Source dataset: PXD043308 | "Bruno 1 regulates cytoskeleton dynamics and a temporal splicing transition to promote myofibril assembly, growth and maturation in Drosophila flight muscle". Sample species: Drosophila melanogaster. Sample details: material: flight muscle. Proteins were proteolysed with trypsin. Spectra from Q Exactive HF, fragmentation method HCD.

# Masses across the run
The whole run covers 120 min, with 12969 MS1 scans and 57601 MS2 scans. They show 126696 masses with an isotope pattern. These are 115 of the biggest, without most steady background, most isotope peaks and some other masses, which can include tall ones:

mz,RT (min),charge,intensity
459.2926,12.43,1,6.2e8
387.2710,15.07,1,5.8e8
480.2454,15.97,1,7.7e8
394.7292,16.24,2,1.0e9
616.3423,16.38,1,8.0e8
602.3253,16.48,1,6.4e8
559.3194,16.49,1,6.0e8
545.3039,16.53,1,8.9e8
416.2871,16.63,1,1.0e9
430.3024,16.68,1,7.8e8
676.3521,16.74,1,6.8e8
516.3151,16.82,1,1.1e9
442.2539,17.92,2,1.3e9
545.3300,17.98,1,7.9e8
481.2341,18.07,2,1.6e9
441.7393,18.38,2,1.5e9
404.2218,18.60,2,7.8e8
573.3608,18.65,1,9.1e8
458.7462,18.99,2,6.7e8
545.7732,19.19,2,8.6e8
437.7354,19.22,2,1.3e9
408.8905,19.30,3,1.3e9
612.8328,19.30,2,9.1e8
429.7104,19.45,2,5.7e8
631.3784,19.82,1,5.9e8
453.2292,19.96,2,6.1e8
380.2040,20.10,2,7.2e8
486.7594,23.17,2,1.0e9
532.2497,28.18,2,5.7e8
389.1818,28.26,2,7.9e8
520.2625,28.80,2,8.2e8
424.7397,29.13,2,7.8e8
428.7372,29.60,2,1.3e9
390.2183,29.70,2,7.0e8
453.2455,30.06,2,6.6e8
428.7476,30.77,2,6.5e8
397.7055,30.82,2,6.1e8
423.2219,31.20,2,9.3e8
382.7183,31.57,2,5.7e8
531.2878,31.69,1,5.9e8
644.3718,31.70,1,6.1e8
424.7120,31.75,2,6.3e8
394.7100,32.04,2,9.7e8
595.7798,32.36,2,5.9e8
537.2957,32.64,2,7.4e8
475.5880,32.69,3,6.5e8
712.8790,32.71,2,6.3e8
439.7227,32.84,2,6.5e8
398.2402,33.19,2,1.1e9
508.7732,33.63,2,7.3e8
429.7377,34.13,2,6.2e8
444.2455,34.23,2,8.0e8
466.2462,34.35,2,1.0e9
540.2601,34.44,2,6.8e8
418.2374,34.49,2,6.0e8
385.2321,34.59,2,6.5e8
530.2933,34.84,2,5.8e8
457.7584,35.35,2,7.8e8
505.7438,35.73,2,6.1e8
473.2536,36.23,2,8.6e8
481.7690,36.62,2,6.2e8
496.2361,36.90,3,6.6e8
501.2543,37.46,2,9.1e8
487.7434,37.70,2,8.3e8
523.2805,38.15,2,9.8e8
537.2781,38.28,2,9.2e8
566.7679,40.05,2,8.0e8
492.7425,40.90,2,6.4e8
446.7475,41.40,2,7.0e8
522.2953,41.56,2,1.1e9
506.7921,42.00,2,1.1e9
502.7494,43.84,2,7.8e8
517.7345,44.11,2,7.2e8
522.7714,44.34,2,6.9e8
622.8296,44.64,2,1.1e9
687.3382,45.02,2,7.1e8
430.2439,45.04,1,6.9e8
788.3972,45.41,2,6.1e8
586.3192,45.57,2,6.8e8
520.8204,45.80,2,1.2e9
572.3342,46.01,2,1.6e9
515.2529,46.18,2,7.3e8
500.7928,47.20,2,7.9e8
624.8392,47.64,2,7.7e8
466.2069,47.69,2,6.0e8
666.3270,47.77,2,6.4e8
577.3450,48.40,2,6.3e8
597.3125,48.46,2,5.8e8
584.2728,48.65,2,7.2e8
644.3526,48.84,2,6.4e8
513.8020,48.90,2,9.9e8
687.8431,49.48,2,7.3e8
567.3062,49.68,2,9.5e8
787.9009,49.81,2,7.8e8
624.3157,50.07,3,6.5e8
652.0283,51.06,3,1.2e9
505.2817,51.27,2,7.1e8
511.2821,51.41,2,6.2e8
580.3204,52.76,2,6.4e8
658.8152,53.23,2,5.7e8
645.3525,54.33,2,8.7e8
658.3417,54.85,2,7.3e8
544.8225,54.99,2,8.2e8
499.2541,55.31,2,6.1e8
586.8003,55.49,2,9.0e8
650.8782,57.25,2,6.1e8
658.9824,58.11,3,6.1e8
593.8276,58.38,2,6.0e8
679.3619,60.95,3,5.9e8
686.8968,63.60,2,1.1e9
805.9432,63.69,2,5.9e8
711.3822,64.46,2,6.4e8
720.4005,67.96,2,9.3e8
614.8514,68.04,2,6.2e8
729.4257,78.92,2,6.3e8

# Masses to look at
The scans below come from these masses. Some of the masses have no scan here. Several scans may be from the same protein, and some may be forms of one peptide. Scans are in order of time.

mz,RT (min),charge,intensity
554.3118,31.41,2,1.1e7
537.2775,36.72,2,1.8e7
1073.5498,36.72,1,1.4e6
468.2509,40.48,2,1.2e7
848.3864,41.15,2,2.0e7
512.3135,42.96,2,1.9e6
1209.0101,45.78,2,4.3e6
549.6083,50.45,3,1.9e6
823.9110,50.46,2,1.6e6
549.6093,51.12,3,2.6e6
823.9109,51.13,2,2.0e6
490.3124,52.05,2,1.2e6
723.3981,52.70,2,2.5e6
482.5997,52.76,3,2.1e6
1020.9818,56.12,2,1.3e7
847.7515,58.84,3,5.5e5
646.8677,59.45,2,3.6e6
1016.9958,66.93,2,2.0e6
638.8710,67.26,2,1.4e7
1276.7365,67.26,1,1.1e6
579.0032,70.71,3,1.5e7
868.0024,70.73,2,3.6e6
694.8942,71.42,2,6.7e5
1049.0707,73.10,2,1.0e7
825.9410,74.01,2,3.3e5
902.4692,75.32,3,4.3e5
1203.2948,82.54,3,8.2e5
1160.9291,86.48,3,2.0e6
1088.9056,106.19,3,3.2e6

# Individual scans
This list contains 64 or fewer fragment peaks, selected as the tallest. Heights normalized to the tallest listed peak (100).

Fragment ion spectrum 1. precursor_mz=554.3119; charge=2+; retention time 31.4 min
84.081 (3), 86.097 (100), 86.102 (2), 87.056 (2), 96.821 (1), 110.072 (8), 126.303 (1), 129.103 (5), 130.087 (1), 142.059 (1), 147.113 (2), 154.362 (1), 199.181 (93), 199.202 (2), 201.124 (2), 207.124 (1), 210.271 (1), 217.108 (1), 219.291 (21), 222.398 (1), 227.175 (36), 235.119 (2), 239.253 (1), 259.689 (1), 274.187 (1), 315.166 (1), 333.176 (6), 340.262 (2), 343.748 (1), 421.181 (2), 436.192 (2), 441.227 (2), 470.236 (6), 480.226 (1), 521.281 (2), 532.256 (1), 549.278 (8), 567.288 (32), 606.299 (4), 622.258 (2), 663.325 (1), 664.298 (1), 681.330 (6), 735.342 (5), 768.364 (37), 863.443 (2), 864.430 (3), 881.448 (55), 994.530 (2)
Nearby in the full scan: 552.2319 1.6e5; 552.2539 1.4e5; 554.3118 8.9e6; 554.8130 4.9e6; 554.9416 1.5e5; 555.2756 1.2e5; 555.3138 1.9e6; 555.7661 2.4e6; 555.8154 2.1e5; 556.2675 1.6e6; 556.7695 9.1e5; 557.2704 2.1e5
Peaks accounted for: 84.081 -> K-NH3 immonium, 86.097 -> L/I immonium, 87.056 -> N immonium, 110.072 -> H immonium, 129.103 -> y1-H2O, 130.087 -> y1-NH3, 147.113 -> y1, 199.181 -> a2, 201.124 -> internal-IS, 207.124 -> internal-PH-CO, 227.175 -> b2, 235.119 -> internal-PH, 315.166 -> y3-H2O, 333.176 -> y3, 340.262 -> b3, 421.181 -> internal-PHGE, 436.192 -> internal-SNPH, 441.227 -> y8^2, 470.236 -> y4, 549.278 -> y5-H2O, 567.288 -> y5, 663.325 -> y6-H2O, 681.330 -> y6, 768.364 -> y7, 863.443 -> y8-H2O, 881.448 -> y8, 994.530 -> y9
Top candidate: LIISNPHGEK
P(correct): 0.99
Next best: nothing close

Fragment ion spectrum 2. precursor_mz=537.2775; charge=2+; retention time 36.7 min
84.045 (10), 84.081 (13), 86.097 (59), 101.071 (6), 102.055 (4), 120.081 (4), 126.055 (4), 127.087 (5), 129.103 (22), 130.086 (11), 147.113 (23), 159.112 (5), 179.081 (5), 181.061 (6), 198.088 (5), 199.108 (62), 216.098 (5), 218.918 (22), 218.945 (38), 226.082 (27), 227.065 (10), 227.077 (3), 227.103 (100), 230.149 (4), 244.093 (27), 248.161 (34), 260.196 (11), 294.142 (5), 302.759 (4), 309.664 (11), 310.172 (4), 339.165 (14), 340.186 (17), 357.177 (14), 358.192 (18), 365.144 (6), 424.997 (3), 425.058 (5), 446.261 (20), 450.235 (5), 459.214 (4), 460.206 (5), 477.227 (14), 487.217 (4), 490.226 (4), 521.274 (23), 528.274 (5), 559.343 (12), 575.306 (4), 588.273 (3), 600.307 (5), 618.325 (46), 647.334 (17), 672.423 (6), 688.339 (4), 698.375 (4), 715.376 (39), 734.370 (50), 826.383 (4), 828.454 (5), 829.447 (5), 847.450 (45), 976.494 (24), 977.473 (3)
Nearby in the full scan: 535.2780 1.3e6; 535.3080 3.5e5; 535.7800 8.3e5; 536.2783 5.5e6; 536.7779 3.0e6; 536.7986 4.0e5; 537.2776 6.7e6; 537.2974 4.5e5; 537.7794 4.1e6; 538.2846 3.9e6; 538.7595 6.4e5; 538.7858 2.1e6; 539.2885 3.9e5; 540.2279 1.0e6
Peaks accounted for: 84.045 -> E-H2O immonium, 84.081 -> K-NH3 immonium, 86.097 -> L/I immonium, 102.055 -> E immonium, 129.103 -> y1-H2O, 130.086 -> y1-NH3, 147.113 -> y1, 199.108 -> a2, 227.103 -> b2, 230.149 -> y2-H2O, 248.161 -> y2, 340.186 -> b3, 459.214 -> y4-H2O, 460.206 -> y4-NH3, 477.227 -> y4, 528.274 -> parent-H2O^2, 647.334 -> y6, 734.370 -> y7, 826.383 -> b8, 829.447 -> y8-H2O, 847.450 -> y8, 976.494 -> y9
Top candidate: PEISGLNDTK
P(correct): 0.99
Next best: nothing close

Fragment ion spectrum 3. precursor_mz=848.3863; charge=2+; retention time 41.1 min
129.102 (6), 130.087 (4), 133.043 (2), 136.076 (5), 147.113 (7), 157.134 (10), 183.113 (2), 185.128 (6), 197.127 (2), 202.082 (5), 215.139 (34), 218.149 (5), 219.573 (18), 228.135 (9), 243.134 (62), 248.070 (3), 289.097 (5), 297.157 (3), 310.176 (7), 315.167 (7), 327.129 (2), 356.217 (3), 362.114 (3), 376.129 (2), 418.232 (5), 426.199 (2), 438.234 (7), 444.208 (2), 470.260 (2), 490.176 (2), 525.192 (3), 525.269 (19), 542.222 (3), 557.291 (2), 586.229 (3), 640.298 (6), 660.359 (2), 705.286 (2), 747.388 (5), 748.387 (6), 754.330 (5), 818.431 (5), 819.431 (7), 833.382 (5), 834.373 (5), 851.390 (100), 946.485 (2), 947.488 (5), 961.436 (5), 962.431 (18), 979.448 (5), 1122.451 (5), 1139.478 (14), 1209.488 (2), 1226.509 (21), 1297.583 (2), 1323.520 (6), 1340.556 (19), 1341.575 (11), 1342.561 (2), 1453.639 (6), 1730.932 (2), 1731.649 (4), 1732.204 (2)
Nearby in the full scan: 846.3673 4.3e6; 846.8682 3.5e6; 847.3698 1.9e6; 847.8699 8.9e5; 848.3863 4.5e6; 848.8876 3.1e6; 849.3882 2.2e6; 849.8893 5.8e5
Peaks accounted for: 129.102 -> y1-H2O, 130.087 -> y1-NH3, 133.043 -> C(cam) immonium, 136.076 -> Y immonium, 147.113 -> y1, 202.082 -> internal-NS, 215.139 -> a2, 228.135 -> internal-IN, 243.134 -> b2, 248.070 -> internal-SC(cam), 289.097 -> internal-C(cam)Q, 297.157 -> internal-INS-H2O, 310.176 -> y2, 315.167 -> internal-INS, 327.129 -> internal-PND, 356.217 -> b3, 362.114 -> internal-NSC(cam), 376.129 -> internal-SC(cam)Q, 426.199 -> y8^2, 438.234 -> y4, 444.208 -> internal-EINS, 470.260 -> b4, 525.269 -> y5, 542.222 -> internal-PNDSGA, 557.291 -> b5, 640.298 -> y6, 754.330 -> y7, 833.382 -> y8-H2O, 851.390 -> y8, 961.436 -> y9-H2O, 962.431 -> y9-NH3, 979.448 -> y9, 1122.451 -> y10-NH3, 1139.478 -> y10, 1209.488 -> y11-NH3, 1226.509 -> y11, 1323.520 -> y12-NH3, 1340.556 -> y12, 1453.639 -> y13
Top candidate: LEINSC(cam)QPNDSGAYK
P(correct): 0.99
Next best: nothing close

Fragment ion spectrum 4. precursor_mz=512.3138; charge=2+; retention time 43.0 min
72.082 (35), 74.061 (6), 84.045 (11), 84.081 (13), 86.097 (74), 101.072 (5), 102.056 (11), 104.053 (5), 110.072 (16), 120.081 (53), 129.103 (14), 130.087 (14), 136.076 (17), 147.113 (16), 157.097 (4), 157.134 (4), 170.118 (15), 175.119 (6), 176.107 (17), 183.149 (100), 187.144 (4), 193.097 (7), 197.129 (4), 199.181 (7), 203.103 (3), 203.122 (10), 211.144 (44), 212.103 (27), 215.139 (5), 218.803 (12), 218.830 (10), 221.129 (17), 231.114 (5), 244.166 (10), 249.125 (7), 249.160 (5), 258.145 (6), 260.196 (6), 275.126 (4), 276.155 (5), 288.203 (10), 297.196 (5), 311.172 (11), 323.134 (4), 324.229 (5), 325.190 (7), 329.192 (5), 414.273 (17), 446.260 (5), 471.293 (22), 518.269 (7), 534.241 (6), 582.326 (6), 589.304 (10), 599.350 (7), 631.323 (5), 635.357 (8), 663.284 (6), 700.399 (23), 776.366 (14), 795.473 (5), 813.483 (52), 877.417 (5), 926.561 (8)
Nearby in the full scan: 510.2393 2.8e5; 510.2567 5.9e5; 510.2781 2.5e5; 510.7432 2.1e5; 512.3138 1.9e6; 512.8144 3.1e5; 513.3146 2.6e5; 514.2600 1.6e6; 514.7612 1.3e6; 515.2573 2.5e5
Peaks accounted for: 74.061 -> T immonium, 84.045 -> Q-NH3 immonium, 84.081 -> K-NH3 immonium, 86.097 -> L/I immonium, 101.072 -> Q immonium, 129.103 -> y1-H2O, 130.087 -> y1-NH3, 147.113 -> y1, 183.149 -> a2, 187.144 -> internal-LT-CO, 197.129 -> internal-LT-H2O, 211.144 -> b2, 212.103 -> internal-GPG, 215.139 -> internal-LT, 260.196 -> y2, 324.229 -> b3, 325.190 -> internal-GPGL, 414.273 -> y4, 471.293 -> y5, 582.326 -> y6-NH3, 599.350 -> y6, 700.399 -> y7, 795.473 -> y8-H2O, 813.483 -> y8, 926.561 -> y9
Top candidate: PILTQGPGLK
P(correct): 0.99
Next best: nothing close

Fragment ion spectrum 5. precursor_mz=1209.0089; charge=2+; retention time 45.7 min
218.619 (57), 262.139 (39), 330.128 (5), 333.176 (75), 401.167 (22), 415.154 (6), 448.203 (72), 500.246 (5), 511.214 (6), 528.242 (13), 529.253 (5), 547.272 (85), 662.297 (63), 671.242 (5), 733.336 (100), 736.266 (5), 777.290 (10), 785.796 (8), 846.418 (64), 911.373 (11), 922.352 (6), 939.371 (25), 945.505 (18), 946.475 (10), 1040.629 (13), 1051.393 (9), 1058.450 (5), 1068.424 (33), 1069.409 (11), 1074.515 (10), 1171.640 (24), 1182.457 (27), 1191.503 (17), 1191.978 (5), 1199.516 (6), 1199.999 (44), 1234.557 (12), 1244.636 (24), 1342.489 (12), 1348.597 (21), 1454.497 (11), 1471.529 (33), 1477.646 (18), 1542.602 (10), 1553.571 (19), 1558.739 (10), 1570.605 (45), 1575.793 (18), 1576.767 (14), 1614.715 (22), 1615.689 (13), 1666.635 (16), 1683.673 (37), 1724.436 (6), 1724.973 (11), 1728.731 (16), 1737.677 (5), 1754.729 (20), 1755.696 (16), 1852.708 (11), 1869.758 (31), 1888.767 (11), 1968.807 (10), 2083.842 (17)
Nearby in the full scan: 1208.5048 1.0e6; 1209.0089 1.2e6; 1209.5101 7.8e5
Peaks accounted for: 262.139 -> y2, 330.128 -> internal-DVD, 333.176 -> y3, 401.167 -> internal-ADVD, 415.154 -> b4, 448.203 -> y4, 500.246 -> a5, 511.214 -> b5-NH3, 528.242 -> b5, 529.253 -> y5-H2O, 547.272 -> y5, 662.297 -> y6, 671.242 -> b6-NH3, 733.336 -> y7, 736.266 -> b12^2, 777.290 -> b13-NH3^2, 785.796 -> b13^2, 846.418 -> y8, 911.373 -> a8, 922.352 -> b8-NH3, 939.371 -> b8, 1051.393 -> b9-NH3, 1058.450 -> y18^2, 1068.424 -> b9, 1074.515 -> y10, 1182.457 -> b10, 1199.516 -> parent-H2O^2, 1199.999 -> parent-NH3^2, 1234.557 -> y11, 1342.489 -> b11, 1348.597 -> y12, 1454.497 -> b12-NH3, 1471.529 -> b12, 1477.646 -> y13, 1542.602 -> a13, 1553.571 -> b13-NH3, 1570.605 -> b13, 1614.715 -> y14, 1666.635 -> b14-NH3, 1683.673 -> b14, 1728.731 -> y15, 1737.677 -> b15-NH3, 1754.729 -> b15, 1852.708 -> b16-NH3, 1869.758 -> b16, 1888.767 -> y16, 1968.807 -> b17, 2083.842 -> b18
Top candidate: GNENLC(cam)NHENC(cam)EVIADVDADK picked at isotope +1
P(correct): 0.99
Next best: nothing close

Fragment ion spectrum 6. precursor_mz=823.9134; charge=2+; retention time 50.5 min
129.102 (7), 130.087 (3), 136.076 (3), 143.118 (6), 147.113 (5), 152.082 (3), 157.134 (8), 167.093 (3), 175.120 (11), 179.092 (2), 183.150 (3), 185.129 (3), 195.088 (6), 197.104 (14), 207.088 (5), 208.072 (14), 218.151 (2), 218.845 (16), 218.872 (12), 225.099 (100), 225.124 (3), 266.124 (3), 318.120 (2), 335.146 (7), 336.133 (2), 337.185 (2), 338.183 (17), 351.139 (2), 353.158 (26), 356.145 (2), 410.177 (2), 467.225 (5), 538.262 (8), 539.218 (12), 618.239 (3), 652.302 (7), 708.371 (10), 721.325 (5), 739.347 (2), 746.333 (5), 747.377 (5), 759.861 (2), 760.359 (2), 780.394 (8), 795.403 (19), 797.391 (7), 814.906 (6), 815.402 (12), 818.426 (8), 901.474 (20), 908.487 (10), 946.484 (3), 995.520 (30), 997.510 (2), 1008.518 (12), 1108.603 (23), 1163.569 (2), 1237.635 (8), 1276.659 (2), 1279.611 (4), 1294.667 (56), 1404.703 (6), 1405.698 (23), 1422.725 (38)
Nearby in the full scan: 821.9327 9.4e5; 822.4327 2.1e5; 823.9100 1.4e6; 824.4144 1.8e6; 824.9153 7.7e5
Peaks accounted for: 136.076 -> Y immonium, 157.134 -> internal-IA-CO, 175.120 -> y1, 185.129 -> internal-IA, 197.104 -> a2, 207.088 -> b2-H2O, 225.099 -> b2, 266.124 -> internal-HQ, 335.146 -> b3-H2O, 336.133 -> b3-NH3, 338.183 -> y2, 353.158 -> b3, 410.177 -> b4, 467.225 -> y3, 538.262 -> y4, 539.218 -> b5, 652.302 -> b6, 708.371 -> y6, 721.325 -> b7-H2O, 739.347 -> b7, 780.394 -> y14^2, 795.403 -> y7, 814.906 -> parent-H2O^2, 815.402 -> parent-NH3^2, 908.487 -> y8, 995.520 -> y9, 1108.603 -> y10, 1163.569 -> b12-NH3, 1237.635 -> y11, 1276.659 -> y12-H2O, 1294.667 -> y12, 1404.703 -> y13-H2O, 1405.698 -> y13-NH3, 1422.725 -> y13
Top candidate: SHQGELSLSGIAEYR
P(correct): 0.99
Next best: nothing close

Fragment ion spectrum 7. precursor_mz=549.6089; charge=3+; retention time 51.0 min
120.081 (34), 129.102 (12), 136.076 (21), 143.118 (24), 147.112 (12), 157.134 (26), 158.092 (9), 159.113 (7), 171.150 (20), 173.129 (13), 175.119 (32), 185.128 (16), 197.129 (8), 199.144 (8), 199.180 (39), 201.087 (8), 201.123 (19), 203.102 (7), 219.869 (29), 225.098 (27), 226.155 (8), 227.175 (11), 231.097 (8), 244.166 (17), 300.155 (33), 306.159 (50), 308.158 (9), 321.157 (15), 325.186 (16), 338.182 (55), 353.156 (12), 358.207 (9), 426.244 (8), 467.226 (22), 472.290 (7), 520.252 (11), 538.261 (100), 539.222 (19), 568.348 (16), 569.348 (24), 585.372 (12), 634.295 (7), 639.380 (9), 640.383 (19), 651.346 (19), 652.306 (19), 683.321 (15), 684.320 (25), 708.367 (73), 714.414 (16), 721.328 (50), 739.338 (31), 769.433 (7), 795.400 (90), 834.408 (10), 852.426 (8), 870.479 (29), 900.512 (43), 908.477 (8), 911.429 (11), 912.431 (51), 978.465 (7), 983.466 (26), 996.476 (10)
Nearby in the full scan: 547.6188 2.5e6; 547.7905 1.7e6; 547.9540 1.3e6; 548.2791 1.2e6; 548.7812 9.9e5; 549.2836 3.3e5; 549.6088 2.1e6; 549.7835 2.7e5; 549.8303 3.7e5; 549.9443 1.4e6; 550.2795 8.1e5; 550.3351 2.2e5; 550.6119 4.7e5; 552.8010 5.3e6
Same neutral mass as scan 6, in a different charge state. Shared peaks include scan 6's b7, y1, y2, y3, y4, y6, y7 and y8.
Peaks accounted for: 136.076 -> Y immonium, 157.134 -> internal-IA-CO, 158.092 -> y1-NH3, 173.129 -> internal-LS-CO, 175.119 -> y1, 185.128 -> internal-IA, 201.087 -> internal-AE, 201.123 -> internal-LS, 225.098 -> b2, 300.155 -> internal-GEL, 321.157 -> y2-NH3, 338.182 -> y2, 353.156 -> b3, 467.226 -> y3, 520.252 -> y4-H2O, 538.261 -> y4, 539.222 -> b5, 634.295 -> b6-H2O, 651.346 -> y5, 652.306 -> b6, 708.367 -> y6, 721.328 -> b7-H2O, 739.338 -> b7, 795.400 -> y7, 834.408 -> b8-H2O, 852.426 -> b8, 908.477 -> y8, 978.465 -> b10-H2O, 996.476 -> b10
Top candidate: SHQGELSLSGIAEYR
P(correct): 0.99
Next best: nothing close
Likely also present: VVSVELSPLR [z=2] - 199.144 -> b2, 472.290 -> y4, 585.372 -> y5, 714.414 -> y6, 900.512 -> y8

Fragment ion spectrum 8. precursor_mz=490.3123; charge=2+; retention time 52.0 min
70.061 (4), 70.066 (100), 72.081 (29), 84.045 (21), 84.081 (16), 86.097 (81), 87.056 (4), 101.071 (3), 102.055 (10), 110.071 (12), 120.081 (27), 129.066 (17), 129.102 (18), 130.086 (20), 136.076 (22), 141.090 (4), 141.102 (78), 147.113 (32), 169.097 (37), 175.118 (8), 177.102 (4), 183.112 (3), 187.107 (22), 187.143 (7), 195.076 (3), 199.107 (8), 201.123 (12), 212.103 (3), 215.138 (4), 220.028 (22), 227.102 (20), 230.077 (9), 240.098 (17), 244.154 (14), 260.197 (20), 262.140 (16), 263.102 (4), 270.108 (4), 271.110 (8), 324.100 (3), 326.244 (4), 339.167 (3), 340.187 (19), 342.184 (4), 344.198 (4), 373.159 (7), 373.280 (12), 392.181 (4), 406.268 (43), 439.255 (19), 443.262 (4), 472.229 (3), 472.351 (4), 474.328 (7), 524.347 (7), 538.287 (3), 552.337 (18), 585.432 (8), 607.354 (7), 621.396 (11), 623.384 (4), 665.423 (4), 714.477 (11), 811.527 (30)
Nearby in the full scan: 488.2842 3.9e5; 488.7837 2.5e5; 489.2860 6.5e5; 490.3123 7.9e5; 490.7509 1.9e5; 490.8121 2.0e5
Peaks accounted for: 70.066 -> P immonium, 72.081 -> V immonium, 84.045 -> E-H2O immonium, 84.081 -> K-NH3 immonium, 86.097 -> L/I immonium, 102.055 -> E immonium, 129.102 -> y1-H2O, 130.086 -> y1-NH3, 141.102 -> a2, 147.113 -> y1, 169.097 -> b2, 199.107 -> internal-PE-CO, 227.102 -> internal-PE, 260.197 -> y2, 326.244 -> internal-IVL, 340.187 -> internal-PEI, 373.280 -> y3, 406.268 -> y7^2, 439.255 -> internal-PEIV, 472.351 -> y4, 552.337 -> internal-PEIVL, 585.432 -> y5, 665.423 -> internal-PEIVLL, 714.477 -> y6, 811.527 -> y7
Top candidate: PAPEIVLLK
P(correct): 0.99
Next best: nothing close

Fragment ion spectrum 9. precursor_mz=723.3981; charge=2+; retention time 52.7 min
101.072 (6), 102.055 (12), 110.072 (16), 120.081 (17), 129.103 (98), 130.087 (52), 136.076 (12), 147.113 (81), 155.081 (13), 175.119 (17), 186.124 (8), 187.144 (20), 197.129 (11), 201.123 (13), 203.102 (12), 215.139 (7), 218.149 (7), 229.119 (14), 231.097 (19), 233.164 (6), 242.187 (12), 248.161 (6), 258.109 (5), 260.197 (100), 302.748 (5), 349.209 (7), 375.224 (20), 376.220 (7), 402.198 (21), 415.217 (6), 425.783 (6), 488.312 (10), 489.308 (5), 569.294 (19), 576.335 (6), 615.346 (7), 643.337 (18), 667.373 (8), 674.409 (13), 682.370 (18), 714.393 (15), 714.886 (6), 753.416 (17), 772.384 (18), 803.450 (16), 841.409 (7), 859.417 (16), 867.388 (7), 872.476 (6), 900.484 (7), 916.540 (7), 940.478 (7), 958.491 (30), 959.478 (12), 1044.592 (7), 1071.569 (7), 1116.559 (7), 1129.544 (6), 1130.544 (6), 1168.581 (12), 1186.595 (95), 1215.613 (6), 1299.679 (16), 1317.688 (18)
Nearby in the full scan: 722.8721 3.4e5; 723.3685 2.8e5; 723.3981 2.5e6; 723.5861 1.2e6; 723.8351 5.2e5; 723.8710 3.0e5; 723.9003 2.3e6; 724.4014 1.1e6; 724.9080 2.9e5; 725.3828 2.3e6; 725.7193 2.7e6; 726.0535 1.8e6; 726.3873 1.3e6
Peaks accounted for: 101.072 -> Q immonium, 102.055 -> E immonium, 129.103 -> y1-H2O, 130.087 -> y1-NH3, 147.113 -> y1, 186.124 -> b2, 201.123 -> internal-LD-CO, 229.119 -> internal-LD, 242.187 -> y2-H2O, 260.197 -> y2, 375.224 -> y3, 402.198 -> b4, 415.217 -> internal-SVLD, 488.312 -> y4, 615.346 -> a6, 643.337 -> b6, 674.409 -> y6, 714.393 -> parent-H2O^2, 714.886 -> parent-NH3^2, 772.384 -> b7, 803.450 -> y7, 841.409 -> b8-H2O, 859.417 -> b8, 916.540 -> y8, 940.478 -> b9-H2O, 958.491 -> b9, 1044.592 -> y9, 1071.569 -> b10, 1168.581 -> b11-H2O, 1186.595 -> b11, 1299.679 -> b12, 1317.688 -> y12
Top candidate: KGTDQIESVLDIK
P(correct): 0.99
Next best: nothing close

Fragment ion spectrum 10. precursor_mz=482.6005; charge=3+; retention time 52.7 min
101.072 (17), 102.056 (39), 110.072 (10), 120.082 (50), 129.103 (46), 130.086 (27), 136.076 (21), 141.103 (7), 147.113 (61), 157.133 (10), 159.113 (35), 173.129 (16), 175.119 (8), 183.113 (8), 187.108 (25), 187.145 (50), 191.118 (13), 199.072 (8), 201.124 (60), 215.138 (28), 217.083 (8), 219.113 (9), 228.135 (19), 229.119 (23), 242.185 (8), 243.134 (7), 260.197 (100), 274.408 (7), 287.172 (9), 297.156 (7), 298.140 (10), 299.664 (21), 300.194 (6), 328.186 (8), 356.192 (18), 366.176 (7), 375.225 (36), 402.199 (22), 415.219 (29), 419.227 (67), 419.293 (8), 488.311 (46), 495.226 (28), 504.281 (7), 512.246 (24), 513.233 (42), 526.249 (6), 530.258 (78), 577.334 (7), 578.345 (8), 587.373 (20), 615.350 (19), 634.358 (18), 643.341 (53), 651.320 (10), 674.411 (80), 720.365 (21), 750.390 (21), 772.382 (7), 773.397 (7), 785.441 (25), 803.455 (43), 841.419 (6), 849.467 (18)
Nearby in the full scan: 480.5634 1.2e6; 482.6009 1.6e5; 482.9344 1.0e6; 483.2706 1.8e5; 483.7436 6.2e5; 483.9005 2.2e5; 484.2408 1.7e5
Same neutral mass as scan 9, in a different charge state and at about the same time. Shared peaks include that scan's b6, b7, y1, y2, y3, y4, y6 and y7.
Peaks accounted for: 101.072 -> Q immonium, 102.056 -> E immonium, 129.103 -> y1-H2O, 130.086 -> y1-NH3, 147.113 -> y1, 159.113 -> internal-SV-CO, 187.108 -> internal-SV, 199.072 -> internal-TD-H2O, 201.124 -> internal-LD-CO, 215.138 -> internal-IE-CO, 217.083 -> internal-TD, 229.119 -> internal-LD, 242.185 -> y2-H2O, 243.134 -> internal-IE, 260.197 -> y2, 287.172 -> b3, 300.194 -> internal-SVL, 328.186 -> internal-VLD, 375.225 -> y3, 402.199 -> b4, 415.219 -> internal-SVLD, 488.311 -> y4, 512.246 -> b5-H2O, 513.233 -> b5-NH3, 530.258 -> b5, 587.373 -> y5, 615.350 -> a6, 643.341 -> b6, 674.411 -> y6, 772.382 -> b7, 785.441 -> y7-H2O, 803.455 -> y7
Top candidate: KGTDQIESVLDIK
P(correct): 0.99
Next best: nothing close

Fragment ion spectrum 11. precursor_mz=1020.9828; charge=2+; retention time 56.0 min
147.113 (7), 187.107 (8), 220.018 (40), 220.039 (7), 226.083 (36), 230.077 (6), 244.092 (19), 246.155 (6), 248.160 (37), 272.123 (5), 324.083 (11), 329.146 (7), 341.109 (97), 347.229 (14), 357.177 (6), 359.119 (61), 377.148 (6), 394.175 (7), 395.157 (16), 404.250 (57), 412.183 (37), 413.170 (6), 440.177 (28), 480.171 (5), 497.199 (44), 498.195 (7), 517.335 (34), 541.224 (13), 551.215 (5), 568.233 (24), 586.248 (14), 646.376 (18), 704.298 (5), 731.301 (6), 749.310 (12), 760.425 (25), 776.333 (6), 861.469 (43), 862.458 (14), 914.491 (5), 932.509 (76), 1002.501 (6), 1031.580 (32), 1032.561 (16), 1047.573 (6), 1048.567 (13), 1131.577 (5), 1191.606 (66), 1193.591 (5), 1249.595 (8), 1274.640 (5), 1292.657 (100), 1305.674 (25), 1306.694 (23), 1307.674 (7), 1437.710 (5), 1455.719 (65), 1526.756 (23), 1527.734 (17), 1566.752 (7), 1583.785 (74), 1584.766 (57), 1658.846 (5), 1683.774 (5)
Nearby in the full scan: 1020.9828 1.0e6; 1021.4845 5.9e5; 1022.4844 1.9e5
Peaks accounted for: 147.113 -> y1, 226.083 -> b2-H2O, 230.077 -> internal-ND, 244.092 -> b2, 248.160 -> y2, 272.123 -> internal-DVG, 329.146 -> internal-NDV, 341.109 -> b3-H2O, 347.229 -> y3, 357.177 -> internal-NEI, 359.119 -> b3, 404.250 -> y4, 440.177 -> b4-H2O, 497.199 -> b5-H2O, 517.335 -> y5, 568.233 -> b6-H2O, 586.248 -> b6, 646.376 -> y6, 731.301 -> b7-H2O, 749.310 -> b7, 760.425 -> y7, 861.469 -> y8, 914.491 -> y9-H2O, 932.509 -> y9, 1031.580 -> y10, 1191.606 -> y11, 1274.640 -> y12-H2O, 1292.657 -> y12, 1437.710 -> y13-H2O, 1455.719 -> y13, 1526.756 -> y14, 1566.752 -> y15-NH3, 1583.785 -> y15
Top candidate: ENDVGAYTC(cam)VATNEIGVTK
P(correct): 0.99
Next best: nothing close

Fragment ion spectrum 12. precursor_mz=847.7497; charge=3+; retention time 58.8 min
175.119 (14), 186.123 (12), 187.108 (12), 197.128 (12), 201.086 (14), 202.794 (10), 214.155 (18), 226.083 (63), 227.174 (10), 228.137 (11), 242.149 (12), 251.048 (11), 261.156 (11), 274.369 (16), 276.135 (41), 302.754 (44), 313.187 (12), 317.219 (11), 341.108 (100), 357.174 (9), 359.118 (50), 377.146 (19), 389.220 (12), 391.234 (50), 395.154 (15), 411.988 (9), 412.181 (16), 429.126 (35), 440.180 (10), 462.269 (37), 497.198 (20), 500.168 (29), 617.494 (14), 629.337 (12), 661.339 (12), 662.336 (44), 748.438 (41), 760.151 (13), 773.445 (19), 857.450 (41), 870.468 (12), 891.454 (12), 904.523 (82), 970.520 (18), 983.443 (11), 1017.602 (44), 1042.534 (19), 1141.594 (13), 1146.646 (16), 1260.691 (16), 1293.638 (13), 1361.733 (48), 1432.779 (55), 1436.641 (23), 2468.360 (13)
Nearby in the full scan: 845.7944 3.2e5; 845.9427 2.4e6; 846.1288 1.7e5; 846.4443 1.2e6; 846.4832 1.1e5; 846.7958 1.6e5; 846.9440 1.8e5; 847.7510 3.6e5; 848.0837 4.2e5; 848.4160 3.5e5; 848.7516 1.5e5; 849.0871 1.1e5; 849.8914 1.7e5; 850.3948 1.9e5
Relative to scan 11, the neutral mass is about 500.28 Da heavier. The peaks in common include scan 11's b3. Shifted by that mass: that scan's y2 to 748.438 (y6 here), y4 to 904.523 (y8 here), y5 to 1017.602 (y9 here), y6 to 1146.646 (y10 here), y7 to 1260.691 (y11 here).
Peaks accounted for: 226.083 -> b2-H2O, 341.108 -> b3-H2O, 357.174 -> internal-NEI, 359.118 -> b3, 391.234 -> y3, 440.180 -> b4-H2O, 462.269 -> y4, 497.198 -> b5-H2O, 748.438 -> y6, 904.523 -> y8, 1017.602 -> y9, 1042.534 -> y19^2, 1146.646 -> y10, 1260.691 -> y11, 1361.733 -> y12, 1432.779 -> y13
Top candidate: ENDVGAYTC(cam)VATNEIGVTK(cam)APFK
P(correct): 0.75
Next best: nothing close

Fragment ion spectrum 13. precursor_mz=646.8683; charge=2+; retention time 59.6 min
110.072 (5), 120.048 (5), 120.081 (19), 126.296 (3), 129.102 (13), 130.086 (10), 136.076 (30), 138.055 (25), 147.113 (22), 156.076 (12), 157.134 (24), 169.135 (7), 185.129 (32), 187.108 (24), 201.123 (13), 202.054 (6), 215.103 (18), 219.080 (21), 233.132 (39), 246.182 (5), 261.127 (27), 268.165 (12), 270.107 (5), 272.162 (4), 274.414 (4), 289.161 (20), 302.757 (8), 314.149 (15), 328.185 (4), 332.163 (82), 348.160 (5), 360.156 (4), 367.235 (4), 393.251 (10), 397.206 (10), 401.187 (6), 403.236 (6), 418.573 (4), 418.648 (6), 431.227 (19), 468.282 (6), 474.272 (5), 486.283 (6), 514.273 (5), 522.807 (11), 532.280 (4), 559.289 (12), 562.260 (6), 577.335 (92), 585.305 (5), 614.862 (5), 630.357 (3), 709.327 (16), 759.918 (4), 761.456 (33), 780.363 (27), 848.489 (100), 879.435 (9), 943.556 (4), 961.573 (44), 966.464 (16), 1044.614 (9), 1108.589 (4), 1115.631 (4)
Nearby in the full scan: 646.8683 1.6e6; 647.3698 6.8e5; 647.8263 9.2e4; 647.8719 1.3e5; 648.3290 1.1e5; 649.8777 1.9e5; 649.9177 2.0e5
Peaks accounted for: 120.081 -> F immonium, 129.102 -> y1-H2O, 130.086 -> y1-NH3, 147.113 -> y1, 157.134 -> a2, 185.129 -> b2, 201.123 -> internal-LS, 219.080 -> internal-AM(ox), 233.132 -> internal-M(ox)L-CO, 246.182 -> y2, 261.127 -> internal-M(ox)L, 268.165 -> b3-CH4SO, 272.162 -> internal-SLA, 332.163 -> b3, 348.160 -> internal-M(ox)LS, 393.251 -> y3, 431.227 -> internal-PSFV, 468.282 -> b5-CH4SO, 514.273 -> b5-H2O, 532.280 -> b5, 577.335 -> y5, 630.357 -> y6-H2O, 761.456 -> y7, 848.489 -> y8, 943.556 -> y9-H2O, 961.573 -> y9, 1044.614 -> y10-CH4SO
Top candidate: LAM(ox)LSLAPSFVK
P(correct): 0.99
Next best: nothing close

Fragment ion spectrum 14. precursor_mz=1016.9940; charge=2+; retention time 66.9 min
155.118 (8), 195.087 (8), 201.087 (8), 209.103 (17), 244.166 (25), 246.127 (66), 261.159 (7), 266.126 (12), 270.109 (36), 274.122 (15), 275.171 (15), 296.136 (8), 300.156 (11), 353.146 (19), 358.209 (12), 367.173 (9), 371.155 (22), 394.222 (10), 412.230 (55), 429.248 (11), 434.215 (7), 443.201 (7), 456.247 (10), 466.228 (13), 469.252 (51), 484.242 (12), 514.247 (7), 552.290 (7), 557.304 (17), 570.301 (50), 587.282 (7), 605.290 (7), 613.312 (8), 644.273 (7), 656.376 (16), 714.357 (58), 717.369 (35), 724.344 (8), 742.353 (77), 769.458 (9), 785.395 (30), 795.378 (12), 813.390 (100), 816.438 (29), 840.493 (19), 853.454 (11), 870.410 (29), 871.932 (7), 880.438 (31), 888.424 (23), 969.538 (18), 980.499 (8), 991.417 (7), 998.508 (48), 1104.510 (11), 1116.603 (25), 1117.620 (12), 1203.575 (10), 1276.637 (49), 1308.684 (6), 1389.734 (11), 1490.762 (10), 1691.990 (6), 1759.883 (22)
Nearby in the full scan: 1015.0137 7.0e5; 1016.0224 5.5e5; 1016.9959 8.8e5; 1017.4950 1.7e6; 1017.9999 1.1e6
Peaks accounted for: 244.166 -> y2, 246.127 -> a2, 270.109 -> internal-PGD, 274.122 -> b2, 358.209 -> y3, 371.155 -> internal-PGDT, 429.248 -> y4, 484.242 -> internal-PGDTI, 557.304 -> y5, 644.273 -> b6, 656.376 -> y6, 769.458 -> y7, 840.493 -> y8, 871.932 -> y16-NH3^2, 880.438 -> y16^2, 969.538 -> y9, 1116.603 -> y10, 1276.637 -> y11, 1389.734 -> y12, 1490.762 -> y13, 1759.883 -> y16
Top candidate: C(cam)LPGDTIC(cam)FEALVQANPK
P(correct): 0.99
Next best: nothing close

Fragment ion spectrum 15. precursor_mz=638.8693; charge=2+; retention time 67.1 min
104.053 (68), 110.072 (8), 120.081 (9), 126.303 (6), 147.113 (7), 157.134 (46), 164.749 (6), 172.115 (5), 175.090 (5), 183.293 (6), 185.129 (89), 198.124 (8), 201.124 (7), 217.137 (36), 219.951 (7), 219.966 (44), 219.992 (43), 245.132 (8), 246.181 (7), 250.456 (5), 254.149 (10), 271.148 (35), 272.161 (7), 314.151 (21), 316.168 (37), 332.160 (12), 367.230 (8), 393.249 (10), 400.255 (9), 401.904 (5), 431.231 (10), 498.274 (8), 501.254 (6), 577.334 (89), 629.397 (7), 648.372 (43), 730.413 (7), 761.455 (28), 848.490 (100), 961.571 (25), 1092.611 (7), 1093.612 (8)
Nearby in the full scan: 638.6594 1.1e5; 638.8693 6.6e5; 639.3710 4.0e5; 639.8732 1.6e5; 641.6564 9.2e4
Compared with scan 13, the neutral mass is about 16.00 Da lighter. Shared peaks include scan 13's b2, y1, y2, y3, y5, y7, y8 and y9. Moved by the same mass: that scan's b3 to 316.168.
Peaks accounted for: 104.053 -> M immonium, 120.081 -> F immonium, 147.113 -> y1, 157.134 -> a2, 185.129 -> b2, 201.124 -> internal-LS, 217.137 -> internal-ML-CO, 245.132 -> internal-ML, 246.181 -> y2, 254.149 -> internal-SLA-H2O, 272.161 -> internal-SLA, 314.151 -> internal-PSF-H2O, 316.168 -> b3, 332.160 -> internal-PSF, 393.249 -> y3, 431.231 -> internal-PSFV, 498.274 -> b5-H2O, 577.334 -> y5, 648.372 -> y6, 761.455 -> y7, 848.490 -> y8, 961.571 -> y9, 1092.611 -> y10, 1093.612 -> y10 M+1
Top candidate: LAMLSLAPSFVK
P(correct): 0.99
Next best: nothing close

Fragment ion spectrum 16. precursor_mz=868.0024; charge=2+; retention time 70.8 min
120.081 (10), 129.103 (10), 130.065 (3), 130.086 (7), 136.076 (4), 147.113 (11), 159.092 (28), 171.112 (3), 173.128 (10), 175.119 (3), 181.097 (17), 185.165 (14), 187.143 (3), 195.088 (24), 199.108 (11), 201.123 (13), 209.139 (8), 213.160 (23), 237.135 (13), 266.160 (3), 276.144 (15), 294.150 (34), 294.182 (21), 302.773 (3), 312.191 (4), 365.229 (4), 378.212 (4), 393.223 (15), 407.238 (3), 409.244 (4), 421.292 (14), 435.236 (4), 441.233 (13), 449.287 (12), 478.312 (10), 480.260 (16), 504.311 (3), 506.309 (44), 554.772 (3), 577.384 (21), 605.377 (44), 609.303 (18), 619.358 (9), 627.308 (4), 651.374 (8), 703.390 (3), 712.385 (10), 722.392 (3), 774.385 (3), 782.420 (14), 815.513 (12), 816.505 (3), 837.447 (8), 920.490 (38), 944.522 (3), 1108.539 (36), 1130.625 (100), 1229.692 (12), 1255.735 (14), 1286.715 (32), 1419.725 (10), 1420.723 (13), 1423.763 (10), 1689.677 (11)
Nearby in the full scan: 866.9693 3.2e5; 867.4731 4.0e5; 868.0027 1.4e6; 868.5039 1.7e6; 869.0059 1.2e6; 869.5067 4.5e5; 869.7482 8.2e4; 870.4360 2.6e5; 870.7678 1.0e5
Peaks accounted for: 120.081 -> F immonium, 129.103 -> y1-H2O, 130.086 -> y1-NH3, 147.113 -> y1, 159.092 -> W immonium, 171.112 -> internal-PT-CO, 181.097 -> internal-PT-H2O, 185.165 -> a2, 195.088 -> internal-HG, 199.108 -> internal-PT, 209.139 -> internal-VH-CO, 213.160 -> b2, 237.135 -> internal-VH, 294.182 -> y2, 312.191 -> internal-LPT, 393.223 -> internal-VHGV, 407.238 -> internal-LVHG, 409.244 -> internal-PLPT, 421.292 -> a4, 441.233 -> internal-PTIE, 449.287 -> b4, 478.312 -> a5, 480.260 -> y3, 506.309 -> b5, 577.384 -> a6, 605.377 -> b6, 609.303 -> y4, 651.374 -> internal-PLPTIE, 703.390 -> y12-H2O^2, 712.385 -> y12^2, 722.392 -> y5, 774.385 -> internal-PTIEWF, 815.513 -> b8, 920.490 -> y7, 1130.625 -> y9, 1229.692 -> y10, 1255.735 -> b12, 1286.715 -> y11, 1423.763 -> y12
Top candidate: VLVHGVPLPTIEWFK
P(correct): 0.99
Next best: nothing close

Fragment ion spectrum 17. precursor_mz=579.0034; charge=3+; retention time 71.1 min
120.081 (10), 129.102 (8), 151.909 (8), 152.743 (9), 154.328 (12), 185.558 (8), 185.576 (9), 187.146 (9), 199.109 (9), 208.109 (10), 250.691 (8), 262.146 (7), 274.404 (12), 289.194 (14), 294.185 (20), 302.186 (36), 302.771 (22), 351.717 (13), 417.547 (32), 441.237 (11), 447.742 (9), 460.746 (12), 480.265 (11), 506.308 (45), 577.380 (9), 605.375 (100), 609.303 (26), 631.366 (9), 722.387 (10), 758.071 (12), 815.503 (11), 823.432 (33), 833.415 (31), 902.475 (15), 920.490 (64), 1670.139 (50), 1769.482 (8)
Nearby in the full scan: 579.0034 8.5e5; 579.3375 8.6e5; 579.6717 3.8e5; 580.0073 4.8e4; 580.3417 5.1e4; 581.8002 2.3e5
Same neutral mass as scan 16, at another charge and at about the same time. The peaks in common include that scan's b5, b6, b8, y2, y3, y4, y5 and y7.
Peaks accounted for: 120.081 -> F immonium, 129.102 -> y1-H2O, 199.109 -> internal-PT, 294.185 -> y2, 351.717 -> b7^2, 441.237 -> internal-PTIE, 460.746 -> y7^2, 480.265 -> y3, 506.308 -> b5, 577.380 -> a6, 605.375 -> b6, 609.303 -> y4, 722.387 -> y5, 815.503 -> b8, 823.432 -> y6, 902.475 -> y7-H2O, 920.490 -> y7
Top candidate: VLVHGVPLPTIEWFK
P(correct): 0.99
Next best: nothing close

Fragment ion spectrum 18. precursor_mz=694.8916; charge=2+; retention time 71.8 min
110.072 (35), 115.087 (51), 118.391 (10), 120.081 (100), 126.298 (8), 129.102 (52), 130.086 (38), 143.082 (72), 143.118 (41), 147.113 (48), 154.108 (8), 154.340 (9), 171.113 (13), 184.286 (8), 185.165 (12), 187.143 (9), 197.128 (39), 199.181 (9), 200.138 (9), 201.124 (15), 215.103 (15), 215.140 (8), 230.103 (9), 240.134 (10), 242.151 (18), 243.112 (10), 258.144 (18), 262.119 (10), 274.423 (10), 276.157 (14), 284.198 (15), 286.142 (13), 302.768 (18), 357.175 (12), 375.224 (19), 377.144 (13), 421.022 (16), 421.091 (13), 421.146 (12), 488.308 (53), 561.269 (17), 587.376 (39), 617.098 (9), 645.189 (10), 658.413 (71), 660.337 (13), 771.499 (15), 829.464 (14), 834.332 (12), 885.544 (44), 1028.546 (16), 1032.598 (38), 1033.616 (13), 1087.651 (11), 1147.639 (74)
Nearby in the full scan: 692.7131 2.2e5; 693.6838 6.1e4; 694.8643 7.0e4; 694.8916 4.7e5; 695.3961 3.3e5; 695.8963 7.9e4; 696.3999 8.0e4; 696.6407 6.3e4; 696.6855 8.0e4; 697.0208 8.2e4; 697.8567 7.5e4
Peaks accounted for: 115.087 -> a2, 120.081 -> F immonium, 129.102 -> y1-H2O, 130.086 -> y1-NH3, 143.082 -> b2, 143.118 -> internal-AV-CO, 147.113 -> y1, 171.113 -> internal-AV, 215.103 -> internal-VD, 242.151 -> b3, 258.144 -> y2-H2O, 262.119 -> internal-FN, 276.157 -> y2, 284.198 -> internal-LAV, 286.142 -> internal-AVD, 357.175 -> b4, 375.224 -> y3, 377.144 -> internal-DFN, 488.308 -> y4, 587.376 -> y5, 658.413 -> y6, 771.499 -> y7, 885.544 -> y8, 1032.598 -> y9, 1147.639 -> y10
Top candidate: AAVDFNLAVLVEK
P(correct): 0.99
Next best: nothing close

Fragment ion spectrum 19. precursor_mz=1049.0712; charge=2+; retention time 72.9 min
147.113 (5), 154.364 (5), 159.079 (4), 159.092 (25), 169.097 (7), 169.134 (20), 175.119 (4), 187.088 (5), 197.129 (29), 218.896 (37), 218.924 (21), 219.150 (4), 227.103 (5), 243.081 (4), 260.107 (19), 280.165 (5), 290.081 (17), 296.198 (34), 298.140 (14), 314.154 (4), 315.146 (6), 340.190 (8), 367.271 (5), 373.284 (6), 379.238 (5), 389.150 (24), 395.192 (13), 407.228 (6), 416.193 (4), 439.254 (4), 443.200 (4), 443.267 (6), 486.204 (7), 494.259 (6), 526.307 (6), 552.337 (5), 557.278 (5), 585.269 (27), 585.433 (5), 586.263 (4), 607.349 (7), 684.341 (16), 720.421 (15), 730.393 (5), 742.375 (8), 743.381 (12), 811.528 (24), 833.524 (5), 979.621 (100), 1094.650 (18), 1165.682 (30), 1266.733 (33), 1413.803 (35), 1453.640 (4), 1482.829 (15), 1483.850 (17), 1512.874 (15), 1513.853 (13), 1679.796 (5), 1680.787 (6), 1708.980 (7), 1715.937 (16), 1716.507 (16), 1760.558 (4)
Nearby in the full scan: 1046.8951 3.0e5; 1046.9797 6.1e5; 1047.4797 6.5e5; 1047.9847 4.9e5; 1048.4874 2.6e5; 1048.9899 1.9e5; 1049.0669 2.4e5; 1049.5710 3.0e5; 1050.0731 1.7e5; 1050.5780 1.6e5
Compared with scan 8, this peptide measures about 1117.52 Da heavier. Shared peaks include that scan's y1, y3, y5 and y7.
Peaks accounted for: 147.113 -> y1, 169.097 -> internal-PA, 169.134 -> internal-PV-CO, 197.129 -> internal-PV, 227.103 -> internal-EP, 260.107 -> b2, 290.081 -> internal-C(cam)E, 296.198 -> internal-PVV, 298.140 -> internal-APE, 340.190 -> internal-PEI, 373.284 -> y3, 389.150 -> b3, 395.192 -> internal-PAPE, 439.254 -> internal-PEIV, 443.267 -> internal-PVVF, 486.204 -> b4, 552.337 -> internal-PEIVL, 557.278 -> a5, 585.269 -> b5, 585.433 -> y5, 607.349 -> internal-PAPEIV, 684.341 -> b6, 811.528 -> y7, 979.621 -> y9, 1094.650 -> y10, 1165.682 -> y11, 1266.733 -> y12, 1413.803 -> y13, 1512.874 -> y14, 1708.980 -> y16
Top candidate: VC(cam)EPVVFTADPAPEIVLLK
P(correct): 0.99
Next best: nothing close

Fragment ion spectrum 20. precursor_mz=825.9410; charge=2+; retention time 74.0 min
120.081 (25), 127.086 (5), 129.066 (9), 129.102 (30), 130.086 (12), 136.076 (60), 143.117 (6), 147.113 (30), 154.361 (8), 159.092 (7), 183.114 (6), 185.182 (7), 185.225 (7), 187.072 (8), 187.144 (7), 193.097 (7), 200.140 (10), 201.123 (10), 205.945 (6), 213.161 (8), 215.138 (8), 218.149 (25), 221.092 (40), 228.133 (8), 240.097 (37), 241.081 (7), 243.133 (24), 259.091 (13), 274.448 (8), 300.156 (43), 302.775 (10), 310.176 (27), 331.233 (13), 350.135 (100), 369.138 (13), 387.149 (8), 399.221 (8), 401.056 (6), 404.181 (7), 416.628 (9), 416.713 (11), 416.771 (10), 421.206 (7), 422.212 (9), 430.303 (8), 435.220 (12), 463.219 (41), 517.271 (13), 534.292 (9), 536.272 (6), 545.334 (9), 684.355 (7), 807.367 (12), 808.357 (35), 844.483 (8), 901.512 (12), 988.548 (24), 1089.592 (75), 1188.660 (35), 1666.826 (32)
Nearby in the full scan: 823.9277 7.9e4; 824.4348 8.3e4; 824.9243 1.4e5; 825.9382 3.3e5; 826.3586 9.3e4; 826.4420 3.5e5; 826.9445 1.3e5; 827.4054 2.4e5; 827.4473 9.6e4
Peaks accounted for: 129.102 -> y1-H2O, 130.086 -> y1-NH3, 136.076 -> Y immonium, 147.113 -> y1, 159.092 -> W immonium, 187.072 -> internal-GE, 193.097 -> a2, 200.140 -> y2-H2O, 201.123 -> y2-NH3, 213.161 -> internal-LV, 215.138 -> internal-EL-CO, 218.149 -> y2, 221.092 -> b2, 243.133 -> internal-EL, 300.156 -> internal-GEL, 331.233 -> y3, 350.135 -> b3, 399.221 -> internal-GELV, 430.303 -> y4, 435.220 -> a4, 463.219 -> b4, 844.483 -> y7, 901.512 -> y8, 988.548 -> y9, 1089.592 -> y10, 1188.660 -> y11
Top candidate: YGELVTSGWIDVLAK
P(correct): 0.99
Next best: nothing close

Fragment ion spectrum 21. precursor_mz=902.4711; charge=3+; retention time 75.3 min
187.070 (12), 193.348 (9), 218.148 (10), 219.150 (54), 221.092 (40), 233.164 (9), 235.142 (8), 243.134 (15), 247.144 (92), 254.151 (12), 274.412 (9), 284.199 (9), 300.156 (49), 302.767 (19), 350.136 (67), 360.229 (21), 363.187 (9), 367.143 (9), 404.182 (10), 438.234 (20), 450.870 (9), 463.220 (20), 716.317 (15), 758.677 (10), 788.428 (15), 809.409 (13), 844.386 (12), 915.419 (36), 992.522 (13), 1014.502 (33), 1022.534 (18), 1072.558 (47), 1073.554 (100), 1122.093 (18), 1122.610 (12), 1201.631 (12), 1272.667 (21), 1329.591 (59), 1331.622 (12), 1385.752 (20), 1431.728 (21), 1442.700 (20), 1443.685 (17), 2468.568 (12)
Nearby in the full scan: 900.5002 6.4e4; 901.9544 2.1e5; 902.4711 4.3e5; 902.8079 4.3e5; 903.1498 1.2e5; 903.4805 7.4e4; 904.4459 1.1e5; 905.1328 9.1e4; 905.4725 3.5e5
Relative to scan 20, the neutral mass is about 1054.52 Da heavier. Shared peaks include that scan's b2, b3 and b4. Moved by the same mass: that scan's y1 to 1201.631 (y11 here), y2 to 1272.667 (y12 here), y3 to 1385.752 (y13 here).
Peaks accounted for: 221.092 -> b2, 300.156 -> internal-GEL, 350.136 -> b3, 363.187 -> y3, 463.220 -> b4, 1072.558 -> y20^2, 1073.554 -> y10, 1122.093 -> y21^2, 1201.631 -> y11, 1272.667 -> y12, 1385.752 -> y13
Top candidate: YGELVTSGWIDVLAKPEISGLNDTK
P(correct): 0.90
Next best: nothing close

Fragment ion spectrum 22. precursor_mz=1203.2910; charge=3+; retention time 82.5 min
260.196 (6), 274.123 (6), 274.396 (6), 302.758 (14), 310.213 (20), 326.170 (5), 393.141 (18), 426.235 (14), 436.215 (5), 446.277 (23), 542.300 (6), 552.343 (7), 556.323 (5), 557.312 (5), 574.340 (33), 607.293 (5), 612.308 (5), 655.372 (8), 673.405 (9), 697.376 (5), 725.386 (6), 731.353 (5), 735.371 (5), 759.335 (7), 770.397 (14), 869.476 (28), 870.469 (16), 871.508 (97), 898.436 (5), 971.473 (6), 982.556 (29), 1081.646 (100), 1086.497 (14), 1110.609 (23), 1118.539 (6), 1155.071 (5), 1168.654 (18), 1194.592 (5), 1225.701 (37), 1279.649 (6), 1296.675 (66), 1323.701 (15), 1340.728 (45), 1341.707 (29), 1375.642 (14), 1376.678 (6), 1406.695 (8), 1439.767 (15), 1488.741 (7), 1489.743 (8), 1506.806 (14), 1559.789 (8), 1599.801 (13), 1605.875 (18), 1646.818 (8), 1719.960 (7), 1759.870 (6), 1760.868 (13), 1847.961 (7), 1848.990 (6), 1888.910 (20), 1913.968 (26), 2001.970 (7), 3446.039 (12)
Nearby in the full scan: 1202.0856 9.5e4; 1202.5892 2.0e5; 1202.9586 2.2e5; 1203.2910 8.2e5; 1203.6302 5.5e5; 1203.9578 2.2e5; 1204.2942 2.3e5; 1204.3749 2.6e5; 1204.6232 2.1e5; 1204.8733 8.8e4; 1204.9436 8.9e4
Peaks accounted for: 260.196 -> y2, 310.213 -> internal-PLV, 426.235 -> b8-H2O^2, 446.277 -> y3, 542.300 -> b5, 552.343 -> internal-PLVLE, 556.323 -> y4-H2O, 557.312 -> y4-NH3, 574.340 -> y4, 655.372 -> b6, 673.405 -> y5, 697.376 -> b13^2, 770.397 -> b7, 869.476 -> b8, 871.508 -> y7, 982.556 -> b9, 1081.646 -> y9, 1110.609 -> b10, 1168.654 -> y10, 1225.701 -> y11, 1279.649 -> b12-NH3, 1296.675 -> b12, 1323.701 -> y12-NH3, 1340.728 -> y12, 1439.767 -> y13, 1506.806 -> b14, 1559.789 -> y28-H2O^2, 1599.801 -> y14, 1605.875 -> b15, 1759.870 -> y15, 1760.868 -> y15 M+1, 1888.910 -> y16, 2001.970 -> y17
Top candidate: KLDNALDVLQGEPLVLEC(cam)C(cam)VDGSPLPTVQWLK picked at isotope +1
P(correct): 0.99
Next best: nothing close

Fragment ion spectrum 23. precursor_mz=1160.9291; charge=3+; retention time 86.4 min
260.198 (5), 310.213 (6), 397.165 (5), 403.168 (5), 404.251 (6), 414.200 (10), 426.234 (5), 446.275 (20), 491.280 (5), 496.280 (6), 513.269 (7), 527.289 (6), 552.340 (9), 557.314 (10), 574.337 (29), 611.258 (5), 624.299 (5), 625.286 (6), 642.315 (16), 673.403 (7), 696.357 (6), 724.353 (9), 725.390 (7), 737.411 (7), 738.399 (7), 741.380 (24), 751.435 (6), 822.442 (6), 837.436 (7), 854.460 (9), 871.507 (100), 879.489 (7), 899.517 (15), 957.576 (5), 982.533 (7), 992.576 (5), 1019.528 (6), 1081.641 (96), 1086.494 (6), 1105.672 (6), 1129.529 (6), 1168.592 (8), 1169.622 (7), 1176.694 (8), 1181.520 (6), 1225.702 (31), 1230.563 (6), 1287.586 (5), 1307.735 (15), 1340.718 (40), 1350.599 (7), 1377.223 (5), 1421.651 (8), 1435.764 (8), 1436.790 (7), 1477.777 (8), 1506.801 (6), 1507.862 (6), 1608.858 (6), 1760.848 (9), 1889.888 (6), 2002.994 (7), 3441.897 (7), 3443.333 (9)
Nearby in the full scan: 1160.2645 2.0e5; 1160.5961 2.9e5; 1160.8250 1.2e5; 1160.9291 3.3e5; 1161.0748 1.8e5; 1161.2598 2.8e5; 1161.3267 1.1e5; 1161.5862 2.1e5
Peaks accounted for: 260.198 -> y2, 310.213 -> internal-PLV, 397.165 -> b4-NH3, 403.168 -> internal-LEC(cam), 414.200 -> b4, 426.234 -> internal-PTVQ, 446.275 -> y3, 527.289 -> b5, 552.340 -> internal-PLVLE, 557.314 -> y4-NH3, 574.337 -> y4, 624.299 -> b6-H2O, 625.286 -> b6-NH3, 642.315 -> b6, 673.403 -> y5, 724.353 -> b7-NH3, 741.380 -> b7, 837.436 -> b8-NH3, 854.460 -> b8, 871.507 -> y7, 982.533 -> b9, 1081.641 -> y9, 1168.592 -> b11, 1225.702 -> y11, 1340.718 -> y12, 1477.777 -> b14
Top candidate: LDNALDVLQGEPLVLEC(cam)C(cam)VDGSPLPTVQWLK picked at isotope +2
P(correct): 0.99
Next best: nothing close

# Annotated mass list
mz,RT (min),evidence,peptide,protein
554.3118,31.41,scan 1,LIISNPHGEK,Obsc
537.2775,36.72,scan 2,PEISGLNDTK,Obsc
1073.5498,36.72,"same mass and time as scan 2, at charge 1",PEISGLNDTK,Obsc
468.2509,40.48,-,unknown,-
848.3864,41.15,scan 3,LEINSC(cam)QPNDSGAYK,Obsc
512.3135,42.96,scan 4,PILTQGPGLK,Obsc
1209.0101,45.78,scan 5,GNENLC(cam)NHENC(cam)EVIADVDADK picked at isotope +1,Obsc
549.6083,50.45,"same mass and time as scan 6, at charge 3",SHQGELSLSGIAEYR,Obsc
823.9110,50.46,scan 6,SHQGELSLSGIAEYR,Obsc
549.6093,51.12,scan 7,SHQGELSLSGIAEYR,Obsc
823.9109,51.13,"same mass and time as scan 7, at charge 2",SHQGELSLSGIAEYR,Obsc
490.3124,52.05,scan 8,PAPEIVLLK,Obsc
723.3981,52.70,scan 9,KGTDQIESVLDIK,Obsc
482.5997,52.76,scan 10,KGTDQIESVLDIK,Obsc
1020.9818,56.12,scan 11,ENDVGAYTC(cam)VATNEIGVTK,Obsc
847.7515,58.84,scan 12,ENDVGAYTC(cam)VATNEIGVTK(cam)APFK (uncertain),"Obsc, if the peptide is right"
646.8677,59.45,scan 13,LAM(ox)LSLAPSFVK,Obsc
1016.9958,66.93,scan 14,C(cam)LPGDTIC(cam)FEALVQANPK,Obsc
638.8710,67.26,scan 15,LAMLSLAPSFVK,Obsc
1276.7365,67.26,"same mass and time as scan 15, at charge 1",LAMLSLAPSFVK,Obsc
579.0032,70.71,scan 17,VLVHGVPLPTIEWFK,Obsc
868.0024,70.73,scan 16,VLVHGVPLPTIEWFK,Obsc
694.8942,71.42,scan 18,AAVDFNLAVLVEK,Obsc
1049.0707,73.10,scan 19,VC(cam)EPVVFTADPAPEIVLLK,Obsc
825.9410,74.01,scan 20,YGELVTSGWIDVLAK,Obsc
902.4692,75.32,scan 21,YGELVTSGWIDVLAKPEISGLNDTK,Obsc
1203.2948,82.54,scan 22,KLDNALDVLQGEPLVLEC(cam)C(cam)VDGSPLPTVQWLK picked at isotope +1,Obsc
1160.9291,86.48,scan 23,LDNALDVLQGEPLVLEC(cam)C(cam)VDGSPLPTVQWLK picked at isotope +2,Obsc
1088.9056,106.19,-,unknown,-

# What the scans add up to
- Scans 1, 2, 3, 4, 5, 6, 7, 8, 9, 10, 11, 13, 14, 15, 16, 17, 18, 19, 20, 21, 22 and 23: 18 peptides of Protein Obscurin (Obsc, A8DYP0). These scans cover residues 1898-1912, 1914-1923, 1933-1951, 2003-2045, 2053-2073, 2100-2112, 2134-2148, 2174-2186, 2190-2208, 2213-2256 and 2279-2303 of its 4218 residues. Scan 12 may belong here too.